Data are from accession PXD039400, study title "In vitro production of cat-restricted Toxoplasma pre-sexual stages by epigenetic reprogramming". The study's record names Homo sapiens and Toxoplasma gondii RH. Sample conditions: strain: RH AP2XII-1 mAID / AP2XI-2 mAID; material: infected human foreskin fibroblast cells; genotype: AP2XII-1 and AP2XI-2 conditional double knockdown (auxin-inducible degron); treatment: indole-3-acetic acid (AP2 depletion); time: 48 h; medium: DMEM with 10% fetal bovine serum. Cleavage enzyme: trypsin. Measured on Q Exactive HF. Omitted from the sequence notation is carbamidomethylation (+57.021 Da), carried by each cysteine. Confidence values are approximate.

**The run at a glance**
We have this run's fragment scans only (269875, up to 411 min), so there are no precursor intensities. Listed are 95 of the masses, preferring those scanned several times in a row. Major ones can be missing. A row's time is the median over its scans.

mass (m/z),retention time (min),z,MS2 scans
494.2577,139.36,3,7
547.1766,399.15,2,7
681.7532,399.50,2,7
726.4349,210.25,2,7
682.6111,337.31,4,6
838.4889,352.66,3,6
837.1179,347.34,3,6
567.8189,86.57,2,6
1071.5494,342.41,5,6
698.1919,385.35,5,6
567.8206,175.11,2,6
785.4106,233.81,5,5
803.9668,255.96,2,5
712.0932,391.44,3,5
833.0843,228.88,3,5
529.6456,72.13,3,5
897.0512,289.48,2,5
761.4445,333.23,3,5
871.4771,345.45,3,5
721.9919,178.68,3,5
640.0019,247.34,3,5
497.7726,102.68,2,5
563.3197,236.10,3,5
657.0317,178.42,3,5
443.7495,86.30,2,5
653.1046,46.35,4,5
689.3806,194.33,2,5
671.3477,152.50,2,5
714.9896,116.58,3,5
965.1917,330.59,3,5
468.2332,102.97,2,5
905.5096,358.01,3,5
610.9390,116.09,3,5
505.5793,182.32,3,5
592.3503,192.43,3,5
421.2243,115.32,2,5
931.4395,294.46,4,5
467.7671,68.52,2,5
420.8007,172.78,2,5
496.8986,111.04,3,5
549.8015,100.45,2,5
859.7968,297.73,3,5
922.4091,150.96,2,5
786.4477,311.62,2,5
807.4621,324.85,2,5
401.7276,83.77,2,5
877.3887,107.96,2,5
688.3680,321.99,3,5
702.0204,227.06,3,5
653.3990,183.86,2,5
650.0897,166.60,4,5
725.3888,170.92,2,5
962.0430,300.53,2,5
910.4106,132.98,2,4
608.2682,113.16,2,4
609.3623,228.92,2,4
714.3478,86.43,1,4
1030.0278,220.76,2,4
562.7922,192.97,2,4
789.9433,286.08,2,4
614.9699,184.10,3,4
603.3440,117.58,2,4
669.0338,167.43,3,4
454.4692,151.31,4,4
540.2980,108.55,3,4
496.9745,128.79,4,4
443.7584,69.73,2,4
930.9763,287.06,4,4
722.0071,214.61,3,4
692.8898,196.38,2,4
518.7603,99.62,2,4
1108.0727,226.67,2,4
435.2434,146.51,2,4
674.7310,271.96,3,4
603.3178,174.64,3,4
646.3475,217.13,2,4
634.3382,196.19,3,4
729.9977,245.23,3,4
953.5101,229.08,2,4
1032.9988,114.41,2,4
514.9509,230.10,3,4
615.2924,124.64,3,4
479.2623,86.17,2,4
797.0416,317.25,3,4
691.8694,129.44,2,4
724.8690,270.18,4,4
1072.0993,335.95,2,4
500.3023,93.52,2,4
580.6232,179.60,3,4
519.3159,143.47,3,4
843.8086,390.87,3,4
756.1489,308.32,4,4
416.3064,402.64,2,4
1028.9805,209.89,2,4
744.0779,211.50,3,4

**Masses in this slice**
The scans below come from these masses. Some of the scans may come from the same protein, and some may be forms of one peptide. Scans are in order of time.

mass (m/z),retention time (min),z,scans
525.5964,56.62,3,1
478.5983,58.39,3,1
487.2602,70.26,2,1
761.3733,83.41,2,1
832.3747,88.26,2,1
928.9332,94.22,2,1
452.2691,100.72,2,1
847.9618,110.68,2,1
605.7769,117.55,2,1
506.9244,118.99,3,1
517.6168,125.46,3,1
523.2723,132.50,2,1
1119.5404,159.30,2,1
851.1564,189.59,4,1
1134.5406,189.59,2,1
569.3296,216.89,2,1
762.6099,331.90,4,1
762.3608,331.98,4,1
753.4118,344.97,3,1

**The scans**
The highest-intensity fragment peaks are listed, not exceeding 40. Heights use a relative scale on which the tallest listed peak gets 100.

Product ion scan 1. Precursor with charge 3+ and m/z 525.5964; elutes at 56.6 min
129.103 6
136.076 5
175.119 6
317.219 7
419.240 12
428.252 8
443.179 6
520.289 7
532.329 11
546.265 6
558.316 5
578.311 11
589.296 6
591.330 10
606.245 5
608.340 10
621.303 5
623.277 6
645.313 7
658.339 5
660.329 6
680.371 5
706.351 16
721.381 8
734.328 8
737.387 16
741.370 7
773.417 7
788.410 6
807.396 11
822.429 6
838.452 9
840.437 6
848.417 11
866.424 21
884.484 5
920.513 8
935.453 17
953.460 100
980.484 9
Suggested sequence: AAAVHGAYQDATPFR
P(correct): 99%
Alternative assignments: -
Protein: DNA-directed RNA polymerase subunit beta (BN1205_054460, A0A0F7UQ34, Toxoplasma gondii)
Explained peaks: 136.076 -> Imm-Y, 175.119 -> y1, 419.240 -> y3, 520.289 -> y4, 578.311 -> b7, 591.330 -> y5, 706.351 -> y6, 741.370 -> b8

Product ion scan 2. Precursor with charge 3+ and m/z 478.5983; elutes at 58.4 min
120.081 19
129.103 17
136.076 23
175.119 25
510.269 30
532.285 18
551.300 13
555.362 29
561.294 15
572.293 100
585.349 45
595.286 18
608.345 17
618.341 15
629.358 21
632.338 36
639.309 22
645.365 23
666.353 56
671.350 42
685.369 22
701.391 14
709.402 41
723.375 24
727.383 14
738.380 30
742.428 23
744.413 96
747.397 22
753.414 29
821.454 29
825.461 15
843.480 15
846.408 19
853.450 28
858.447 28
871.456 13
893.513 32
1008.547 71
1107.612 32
Suggested sequence: ATGPVDALTHQPVK
P(correct): 90%
Alternative assignments: -
Protein: DNA-directed RNA polymerase subunit beta (BN1205_054460, A0A0F7UQ34, Toxoplasma gondii)
Explained peaks: 129.103 -> y1-H2O, 608.345 -> y5, 709.402 -> y6, 893.513 -> y8, 1008.547 -> y9, 1107.612 -> y10

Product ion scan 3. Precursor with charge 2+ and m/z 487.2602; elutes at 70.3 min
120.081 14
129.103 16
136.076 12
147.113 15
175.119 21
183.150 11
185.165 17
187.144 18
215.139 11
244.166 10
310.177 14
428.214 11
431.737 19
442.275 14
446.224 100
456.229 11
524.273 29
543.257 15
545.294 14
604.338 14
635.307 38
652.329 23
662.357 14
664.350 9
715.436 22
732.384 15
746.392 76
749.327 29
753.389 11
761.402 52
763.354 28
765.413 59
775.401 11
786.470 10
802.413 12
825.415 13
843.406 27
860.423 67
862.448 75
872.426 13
Suggested sequence: INWENAVK
P(correct): 98%
Alternative assignments: -
Protein: Formin binding protein, putative (BN1205_107680, A0A125YQ81, Toxoplasma gondii)
Explained peaks: 129.103 -> y1-H2O, 147.113 -> y1, 543.257 -> b4, 746.392 -> y6, 843.406 -> y7-NH3, 860.423 -> y7

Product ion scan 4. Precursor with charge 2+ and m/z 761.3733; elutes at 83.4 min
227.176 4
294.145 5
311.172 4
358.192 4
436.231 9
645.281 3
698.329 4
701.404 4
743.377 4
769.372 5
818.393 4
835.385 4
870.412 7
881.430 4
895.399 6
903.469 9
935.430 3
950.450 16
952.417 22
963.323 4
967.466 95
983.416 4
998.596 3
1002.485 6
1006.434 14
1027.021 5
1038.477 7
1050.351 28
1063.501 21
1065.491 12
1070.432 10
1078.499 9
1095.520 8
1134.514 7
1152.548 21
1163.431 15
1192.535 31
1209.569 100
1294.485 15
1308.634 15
Suggested sequence: GSALQLGFQDGGESR
P(correct): 60%
Alternative assignments: HRSHGQESGASGRR - 10%
More than one sequence is compatible with the scan.
Protein: Patatin-like phospholipase domain-containing protein (BN1205_106560, B6KR35, Toxoplasma gondii), if the peptide is right
Explained peaks (best match): 311.172 -> b4-H2O, 895.399 -> y8, 952.417 -> y9, 1065.491 -> y10
Further peaks fit a co-eluting peptide: NPVGGQPTAFDFNR/2 at m/z 760.37, with 436.231 -> y3, 698.329 -> y5, 870.412 -> y7, 967.466 -> y8, 1095.520 -> y9, 1152.548 -> y10, 1209.569 -> y11, 1308.634 -> y12

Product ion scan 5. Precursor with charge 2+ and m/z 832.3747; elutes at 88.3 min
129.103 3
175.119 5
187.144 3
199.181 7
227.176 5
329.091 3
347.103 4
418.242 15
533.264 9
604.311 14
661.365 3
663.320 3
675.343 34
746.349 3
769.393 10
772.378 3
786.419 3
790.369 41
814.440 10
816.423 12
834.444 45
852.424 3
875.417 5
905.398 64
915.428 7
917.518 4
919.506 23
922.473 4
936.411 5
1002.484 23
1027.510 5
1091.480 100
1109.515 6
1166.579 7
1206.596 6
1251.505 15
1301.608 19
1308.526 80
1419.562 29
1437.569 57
Suggested sequence: LLEGCWDDAADATAR
P(correct): 99%
Alternative assignments: -
Protein: DNA-directed RNA polymerase subunit beta (BN1205_054460, A0A0F7UQ34, Toxoplasma gondii)
Explained peaks: 175.119 -> y1, 199.181 -> a2, 227.176 -> b2, 329.091 -> internal-EGC-H2O, 347.103 -> internal-EGC, 418.242 -> y4, 533.264 -> y5, 604.311 -> y6, 675.343 -> y7, 790.369 -> y8, 905.398 -> y9, 1091.480 -> y10, 1251.505 -> y11, 1308.526 -> y12, 1419.562 -> y13-H2O, 1437.569 -> y13

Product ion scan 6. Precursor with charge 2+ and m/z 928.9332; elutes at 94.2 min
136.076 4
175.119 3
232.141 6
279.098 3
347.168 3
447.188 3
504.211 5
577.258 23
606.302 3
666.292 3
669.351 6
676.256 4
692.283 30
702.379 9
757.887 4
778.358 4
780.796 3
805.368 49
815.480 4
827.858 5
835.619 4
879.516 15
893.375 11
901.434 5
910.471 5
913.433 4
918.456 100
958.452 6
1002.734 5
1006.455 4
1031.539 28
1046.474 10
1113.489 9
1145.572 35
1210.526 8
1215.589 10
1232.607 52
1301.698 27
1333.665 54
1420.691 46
Suggested sequence: YDGTSTSNILLDTEDGR
P(correct): 99%
Alternative assignments: -
Protein: DNA-directed RNA polymerase subunit beta (BN1205_054460, A0A0F7UQ34, Toxoplasma gondii)
Explained peaks: 136.076 -> Imm-Y, 175.119 -> y1, 232.141 -> y2, 279.098 -> b2, 347.168 -> y3, 577.258 -> y5, 692.283 -> y6, 805.368 -> y7, 901.434 -> y8-NH3, 918.456 -> y8, 1031.539 -> y9, 1145.572 -> y10, 1215.589 -> y11-NH3, 1232.607 -> y11, 1333.665 -> y12, 1420.691 -> y13

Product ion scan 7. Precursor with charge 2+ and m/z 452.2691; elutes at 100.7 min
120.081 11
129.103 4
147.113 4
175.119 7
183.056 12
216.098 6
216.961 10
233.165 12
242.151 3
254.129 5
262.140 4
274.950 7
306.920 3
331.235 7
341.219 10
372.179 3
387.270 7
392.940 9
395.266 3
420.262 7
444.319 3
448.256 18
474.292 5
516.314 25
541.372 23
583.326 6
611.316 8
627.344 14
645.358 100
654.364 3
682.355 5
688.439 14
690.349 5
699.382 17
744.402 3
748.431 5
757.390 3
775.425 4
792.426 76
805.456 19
Suggested sequence: TNFPIALK
P(correct): 90%
Alternative assignments: -
Protein: DNA-directed RNA polymerase subunit beta (BN1205_054460, A0A0F7UQ34, Toxoplasma gondii)
Explained peaks: 120.081 -> Imm-F, 129.103 -> y1-H2O, 147.113 -> y1, 216.098 -> b2, 331.235 -> y3, 444.319 -> y4, 541.372 -> y5, 688.439 -> y6

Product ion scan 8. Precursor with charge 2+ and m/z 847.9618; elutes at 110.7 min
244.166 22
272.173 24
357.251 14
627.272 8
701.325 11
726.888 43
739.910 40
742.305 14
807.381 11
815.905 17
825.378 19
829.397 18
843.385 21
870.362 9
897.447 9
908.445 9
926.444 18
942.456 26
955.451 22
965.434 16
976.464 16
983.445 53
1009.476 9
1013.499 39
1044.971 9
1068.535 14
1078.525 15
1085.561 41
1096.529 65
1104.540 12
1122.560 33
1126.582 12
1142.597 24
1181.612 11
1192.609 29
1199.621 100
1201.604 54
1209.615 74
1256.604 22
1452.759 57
Suggested sequence: LQPGVGGSGDDQLLLPK with an M+1 precursor
P(correct): 90%
Alternative assignments: -
Protein: DNA-directed RNA polymerase subunit beta (BN1205_054460, A0A0F7UQ34, Toxoplasma gondii)
Explained peaks: 244.166 -> y2, 357.251 -> y3, 726.888 -> y15^2, 955.451 -> a11, 965.434 -> b11-H2O, 983.445 -> b11, 1142.597 -> y11, 1181.612 -> y12-H2O, 1199.621 -> y12, 1452.759 -> y15

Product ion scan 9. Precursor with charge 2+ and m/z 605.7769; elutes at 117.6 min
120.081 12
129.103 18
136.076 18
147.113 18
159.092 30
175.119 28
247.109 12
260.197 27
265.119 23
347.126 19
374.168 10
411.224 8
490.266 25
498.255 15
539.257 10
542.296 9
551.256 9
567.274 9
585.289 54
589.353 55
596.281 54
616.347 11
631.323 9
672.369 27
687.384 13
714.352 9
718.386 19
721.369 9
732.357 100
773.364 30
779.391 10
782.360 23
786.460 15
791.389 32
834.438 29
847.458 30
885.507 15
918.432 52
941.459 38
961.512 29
Suggested sequence: EYWFSSYTK
P(correct): 99%
Alternative assignments: -
Protein: Formin binding protein, putative (BN1205_107680, A0A125YQ81, Toxoplasma gondii)
Explained peaks: 120.081 -> Imm-F, 129.103 -> y1-H2O, 136.076 -> Imm-Y, 147.113 -> y1, 159.092 -> Imm-W, 265.119 -> a2, 411.224 -> y3, 498.255 -> y4, 567.274 -> y5-H2O, 585.289 -> y5, 714.352 -> y6-H2O, 732.357 -> y6, 918.432 -> y7

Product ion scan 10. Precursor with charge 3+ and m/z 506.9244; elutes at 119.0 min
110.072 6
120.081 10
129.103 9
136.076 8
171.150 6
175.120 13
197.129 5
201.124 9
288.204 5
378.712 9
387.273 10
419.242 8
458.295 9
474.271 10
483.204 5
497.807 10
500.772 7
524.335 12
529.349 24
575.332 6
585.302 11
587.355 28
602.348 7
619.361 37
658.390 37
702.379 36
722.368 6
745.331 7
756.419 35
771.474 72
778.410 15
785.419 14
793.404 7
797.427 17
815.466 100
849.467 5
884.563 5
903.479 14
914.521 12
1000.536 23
Suggested sequence: QTMGTPFHSIPFR
P(correct): 99%
Alternative assignments: -
Protein: DNA-directed RNA polymerase subunit beta (BN1205_054460, A0A0F7UQ34, Toxoplasma gondii)
Explained peaks: 110.072 -> Imm-H, 120.081 -> Imm-F, 175.120 -> y1, 378.712 -> y6^2, 419.242 -> y3, 500.772 -> y8^2, 619.361 -> y5, 745.331 -> b7-H2O, 756.419 -> y6, 903.479 -> y7, 1000.536 -> y8
Further peaks fit a co-eluting peptide: VVLDLAIDR/2 at m/z 507.30, with 474.271 -> y4, 587.355 -> y5, 702.379 -> y6, 815.466 -> y7

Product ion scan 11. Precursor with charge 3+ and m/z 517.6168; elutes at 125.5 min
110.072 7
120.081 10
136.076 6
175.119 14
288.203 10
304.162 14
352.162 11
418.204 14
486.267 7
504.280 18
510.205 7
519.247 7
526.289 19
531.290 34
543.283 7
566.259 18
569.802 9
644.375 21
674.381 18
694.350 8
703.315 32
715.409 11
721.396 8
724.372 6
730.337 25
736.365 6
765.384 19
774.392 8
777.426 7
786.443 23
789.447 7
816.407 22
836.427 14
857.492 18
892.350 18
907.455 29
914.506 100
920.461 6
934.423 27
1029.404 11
Suggested sequence: DALISHGAAALLQDR
P(correct): 99%
Alternative assignments: -
Protein: DNA-directed RNA polymerase subunit beta (BN1205_054460, A0A0F7UQ34, Toxoplasma gondii)
Explained peaks: 110.072 -> Imm-H, 175.119 -> y1, 418.204 -> y3, 526.289 -> y10^2, 531.290 -> y4, 569.802 -> y11^2, 644.375 -> y5, 674.381 -> y13-NH3^2, 694.350 -> b7, 715.409 -> y6, 765.384 -> b8, 786.443 -> y7, 836.427 -> b9, 857.492 -> y8, 907.455 -> b10, 914.506 -> y9

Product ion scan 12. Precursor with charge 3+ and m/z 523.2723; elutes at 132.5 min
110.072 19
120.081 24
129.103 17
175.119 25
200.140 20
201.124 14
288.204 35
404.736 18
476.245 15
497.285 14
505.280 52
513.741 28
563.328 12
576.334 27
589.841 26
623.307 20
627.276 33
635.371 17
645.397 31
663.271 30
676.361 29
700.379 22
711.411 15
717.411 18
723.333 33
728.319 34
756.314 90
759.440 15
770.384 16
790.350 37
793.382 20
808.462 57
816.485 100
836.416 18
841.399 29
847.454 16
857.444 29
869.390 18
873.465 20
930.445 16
Suggested sequence: HFVLPHLSSWSEK with an M+1 precursor
P(correct): 45%
Alternative assignments: -
Protein: DNA-directed RNA polymerase subunit beta (BN1205_054460, A0A0F7UQ34, Toxoplasma gondii), if the peptide is right
Explained peaks: 110.072 -> Imm-H, 120.081 -> Imm-F, 129.103 -> y1-H2O, 497.285 -> b4, 576.334 -> b5-H2O, 723.333 -> y6, 836.416 -> y7

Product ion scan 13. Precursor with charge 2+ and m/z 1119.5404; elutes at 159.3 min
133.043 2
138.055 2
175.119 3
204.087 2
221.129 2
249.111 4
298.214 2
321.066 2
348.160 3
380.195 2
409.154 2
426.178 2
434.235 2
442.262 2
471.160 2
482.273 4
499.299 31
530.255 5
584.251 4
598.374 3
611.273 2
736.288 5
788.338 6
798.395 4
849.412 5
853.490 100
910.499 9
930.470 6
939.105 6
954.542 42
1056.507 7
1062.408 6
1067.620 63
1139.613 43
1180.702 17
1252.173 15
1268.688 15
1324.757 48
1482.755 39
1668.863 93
Suggested sequence: TFCCPSCGSILTPSAVPNLR with an M+1 precursor
P(correct): 99%
Alternative assignments: -
Protein: DNA-directed RNA polymerase subunit beta (BN1205_054460, A0A0F7UQ34, Toxoplasma gondii)
Explained peaks: 133.043 -> Imm-C(cam), 175.119 -> y1, 221.129 -> a2, 321.066 -> internal-CC, 409.154 -> b3, 482.273 -> y4-NH3, 499.299 -> y4, 853.490 -> y8, 954.542 -> y9, 1067.620 -> y10, 1180.702 -> y11, 1324.757 -> y13, 1668.863 -> y16

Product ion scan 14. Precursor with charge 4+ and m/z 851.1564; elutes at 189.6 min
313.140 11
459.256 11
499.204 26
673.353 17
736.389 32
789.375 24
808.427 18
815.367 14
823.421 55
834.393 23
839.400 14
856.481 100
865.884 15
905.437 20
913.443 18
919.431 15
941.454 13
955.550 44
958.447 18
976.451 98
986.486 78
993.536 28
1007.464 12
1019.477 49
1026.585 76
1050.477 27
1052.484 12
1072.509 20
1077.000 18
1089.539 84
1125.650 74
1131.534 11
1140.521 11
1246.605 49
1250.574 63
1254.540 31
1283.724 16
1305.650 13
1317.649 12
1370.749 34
Suggested sequence: DLPVVYVDPSYDPDKHEANPYYSPTDYIK with an M+1 precursor
P(correct): 90%
Alternative assignments: -
Protein: DNA-directed RNA polymerase subunit beta (BN1205_054460, A0A0F7UQ34, Toxoplasma gondii)
Explained peaks: 673.353 -> internal-PVVYVD, 736.389 -> y6, 823.421 -> y7, 913.443 -> y15^2, 976.451 -> b17-H2O^2, 986.486 -> y8, 1019.477 -> y17^2, 1077.000 -> y18^2, 1131.534 -> y9-H2O, 1246.605 -> y10, 1250.574 -> y21^2

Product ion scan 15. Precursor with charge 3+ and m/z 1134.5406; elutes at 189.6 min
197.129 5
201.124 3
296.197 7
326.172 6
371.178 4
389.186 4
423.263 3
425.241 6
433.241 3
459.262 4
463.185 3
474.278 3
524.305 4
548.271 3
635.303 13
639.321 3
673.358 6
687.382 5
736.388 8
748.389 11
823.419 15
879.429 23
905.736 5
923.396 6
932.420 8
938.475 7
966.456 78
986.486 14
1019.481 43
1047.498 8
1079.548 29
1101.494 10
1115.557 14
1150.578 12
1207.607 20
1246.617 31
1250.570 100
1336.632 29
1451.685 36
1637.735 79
Suggested sequence: DLPVVYVDPSYDPDKHEANPYYSPTDYIK with an M+1 precursor
P(correct): 90%
Alternative assignments: -
Protein: DNA-directed RNA polymerase subunit beta (BN1205_054460, A0A0F7UQ34, Toxoplasma gondii)
Explained peaks: 201.124 -> a2, 296.197 -> internal-PVV, 326.172 -> b3, 423.263 -> y3, 425.241 -> b4, 459.262 -> internal-PVVY, 463.185 -> internal-DPSY, 524.305 -> b5, 673.358 -> internal-PVVYVD, 687.382 -> b6, 736.388 -> y6, 823.419 -> y7, 986.486 -> y8, 1019.481 -> y17^2, 1246.617 -> y10, 1250.570 -> y21^2

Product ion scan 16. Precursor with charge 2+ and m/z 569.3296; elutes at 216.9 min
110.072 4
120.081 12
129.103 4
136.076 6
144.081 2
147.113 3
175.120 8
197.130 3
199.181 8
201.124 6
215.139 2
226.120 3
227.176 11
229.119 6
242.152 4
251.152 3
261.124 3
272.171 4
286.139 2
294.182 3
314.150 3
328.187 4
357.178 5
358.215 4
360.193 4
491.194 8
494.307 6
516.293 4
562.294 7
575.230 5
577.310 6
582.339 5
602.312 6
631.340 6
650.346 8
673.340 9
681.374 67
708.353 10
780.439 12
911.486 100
Suggested sequence: LIMVPYVFR
P(correct): 90%
Alternative assignments: -
Protein: DNA-directed RNA polymerase subunit beta (BN1205_054460, A0A0F7UQ34, Toxoplasma gondii)
Explained peaks: 120.081 -> Imm-F, 136.076 -> Imm-Y, 175.120 -> y1, 197.130 -> internal-VP, 199.181 -> a2, 227.176 -> b2, 261.124 -> internal-PY, 358.215 -> b3, 360.193 -> internal-VPY, 681.374 -> y5, 780.439 -> y6, 911.486 -> y7

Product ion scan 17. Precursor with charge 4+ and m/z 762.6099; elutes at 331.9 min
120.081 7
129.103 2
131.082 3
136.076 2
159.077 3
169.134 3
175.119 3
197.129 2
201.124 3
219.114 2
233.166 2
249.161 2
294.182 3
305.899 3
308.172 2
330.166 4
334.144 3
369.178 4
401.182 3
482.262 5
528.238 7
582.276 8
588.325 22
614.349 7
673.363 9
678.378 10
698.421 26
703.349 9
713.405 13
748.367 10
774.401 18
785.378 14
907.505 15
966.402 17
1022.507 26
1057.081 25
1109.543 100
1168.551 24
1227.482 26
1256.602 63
Suggested sequence: SADSSEAQKEEPVFADVFSTFADHLYR with an M+1 precursor
P(correct): 90%
Alternative assignments: -
Protein: Patatin-like phospholipase domain-containing protein (BN1205_106560, B6KR35, Toxoplasma gondii)
Explained peaks: 120.081 -> Imm-F, 131.082 -> a2, 136.076 -> Imm-Y, 159.077 -> b2, 169.134 -> internal-PV-CO, 175.119 -> y1, 197.129 -> internal-PV, 219.114 -> internal-FA, 588.325 -> y4, 703.349 -> y5, 774.401 -> y6, 1022.507 -> y8, 1109.543 -> y9, 1256.602 -> y10

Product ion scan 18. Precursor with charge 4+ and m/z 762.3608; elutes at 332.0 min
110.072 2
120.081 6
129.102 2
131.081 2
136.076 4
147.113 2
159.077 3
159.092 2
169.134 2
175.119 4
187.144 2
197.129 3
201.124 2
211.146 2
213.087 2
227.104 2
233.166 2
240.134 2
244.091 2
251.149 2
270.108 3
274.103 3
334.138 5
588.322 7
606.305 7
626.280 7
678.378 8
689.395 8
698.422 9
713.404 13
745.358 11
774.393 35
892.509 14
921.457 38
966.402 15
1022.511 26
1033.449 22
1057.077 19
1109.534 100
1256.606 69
Suggested sequence: SADSSEAQKEEPVFADVFSTFADHLYR
P(correct): 90%
Alternative assignments: -
Protein: Patatin-like phospholipase domain-containing protein (BN1205_106560, B6KR35, Toxoplasma gondii)
Explained peaks: 110.072 -> Imm-H, 120.081 -> Imm-F, 131.081 -> a2, 136.076 -> Imm-Y, 159.077 -> b2, 169.134 -> internal-PV-CO, 175.119 -> y1, 197.129 -> internal-PV, 227.104 -> internal-EP, 251.149 -> internal-HL, 274.103 -> b3, 334.138 -> internal-FAD, 588.322 -> y4, 774.393 -> y6, 921.457 -> y7, 1022.511 -> y8, 1033.449 -> b10, 1109.534 -> y9, 1256.606 -> y10

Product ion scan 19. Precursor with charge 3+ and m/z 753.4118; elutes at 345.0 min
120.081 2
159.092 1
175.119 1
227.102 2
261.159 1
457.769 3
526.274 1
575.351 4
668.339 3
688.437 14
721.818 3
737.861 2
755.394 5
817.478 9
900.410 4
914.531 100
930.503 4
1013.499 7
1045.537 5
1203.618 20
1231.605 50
Suggested sequence: WVDVRDELFAIPELSTVLR
P(correct): 90%
Alternative assignments: -
Protein: Formin binding protein, putative (BN1205_107680, A0A125YQ81, Toxoplasma gondii)
Explained peaks: 120.081 -> Imm-F, 159.092 -> Imm-W, 175.119 -> y1, 227.102 -> internal-PE, 261.159 -> internal-LF, 457.769 -> y8^2, 575.351 -> y5, 688.437 -> y6, 817.478 -> y7, 914.531 -> y8, 1013.499 -> b8, 1203.618 -> a10, 1231.605 -> b10

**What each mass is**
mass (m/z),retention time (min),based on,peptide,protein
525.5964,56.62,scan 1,AAAVHGAYQDATPFR,DNA-directed RNA polymerase subunit beta (A0A0F7UQ34)
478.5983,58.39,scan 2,ATGPVDALTHQPVK,DNA-directed RNA polymerase subunit beta (A0A0F7UQ34)
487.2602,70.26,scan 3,INWENAVK,"Formin binding protein, putative (A0A125YQ81)"
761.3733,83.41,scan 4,GSALQLGFQDGGESR (uncertain),"Patatin-like phospholipase domain-containing protein (B6KR35), if the peptide is right"
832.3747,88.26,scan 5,LLEGCWDDAADATAR,DNA-directed RNA polymerase subunit beta (A0A0F7UQ34)
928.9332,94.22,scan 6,YDGTSTSNILLDTEDGR,DNA-directed RNA polymerase subunit beta (A0A0F7UQ34)
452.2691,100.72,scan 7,TNFPIALK,DNA-directed RNA polymerase subunit beta (A0A0F7UQ34)
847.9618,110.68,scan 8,LQPGVGGSGDDQLLLPK with an M+1 precursor,DNA-directed RNA polymerase subunit beta (A0A0F7UQ34)
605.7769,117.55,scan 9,EYWFSSYTK,"Formin binding protein, putative (A0A125YQ81)"
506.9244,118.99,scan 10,QTMGTPFHSIPFR,DNA-directed RNA polymerase subunit beta (A0A0F7UQ34)
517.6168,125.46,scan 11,DALISHGAAALLQDR,DNA-directed RNA polymerase subunit beta (A0A0F7UQ34)
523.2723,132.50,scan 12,HFVLPHLSSWSEK with an M+1 precursor (only a guess),"DNA-directed RNA polymerase subunit beta (A0A0F7UQ34), if the peptide is right"
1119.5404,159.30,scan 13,TFCCPSCGSILTPSAVPNLR with an M+1 precursor,DNA-directed RNA polymerase subunit beta (A0A0F7UQ34)
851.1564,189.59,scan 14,DLPVVYVDPSYDPDKHEANPYYSPTDYIK with an M+1 precursor,DNA-directed RNA polymerase subunit beta (A0A0F7UQ34)
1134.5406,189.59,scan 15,DLPVVYVDPSYDPDKHEANPYYSPTDYIK with an M+1 precursor,DNA-directed RNA polymerase subunit beta (A0A0F7UQ34)
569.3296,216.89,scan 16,LIMVPYVFR,DNA-directed RNA polymerase subunit beta (A0A0F7UQ34)
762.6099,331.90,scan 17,SADSSEAQKEEPVFADVFSTFADHLYR with an M+1 precursor,Patatin-like phospholipase domain-containing protein (B6KR35)
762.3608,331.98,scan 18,SADSSEAQKEEPVFADVFSTFADHLYR,Patatin-like phospholipase domain-containing protein (B6KR35)
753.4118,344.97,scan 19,WVDVRDELFAIPELSTVLR,"Formin binding protein, putative (A0A125YQ81)"

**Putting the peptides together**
- Scans 1, 2, 5, 6, 7, 8, 10, 11, 13, 14, 15 and 16: 11 peptides of DNA-directed RNA polymerase subunit beta (BN1205_054460, A0A0F7UQ34, Toxoplasma gondii). These scans cover residues 81-109, 130-146, 233-240, 263-279, 315-329, 868-880, 1127-1141, 1242-1255, 1271-1285, 1295-1314 and 1336-1344 of its 1452 residues. Scan 12 may belong here too.
- Scans 3, 9 and 19: 3 peptides of Formin binding protein, putative (BN1205_107680, A0A125YQ81, Toxoplasma gondii). These scans cover residues 144-152, 202-209 and 342-360 of its 675 residues.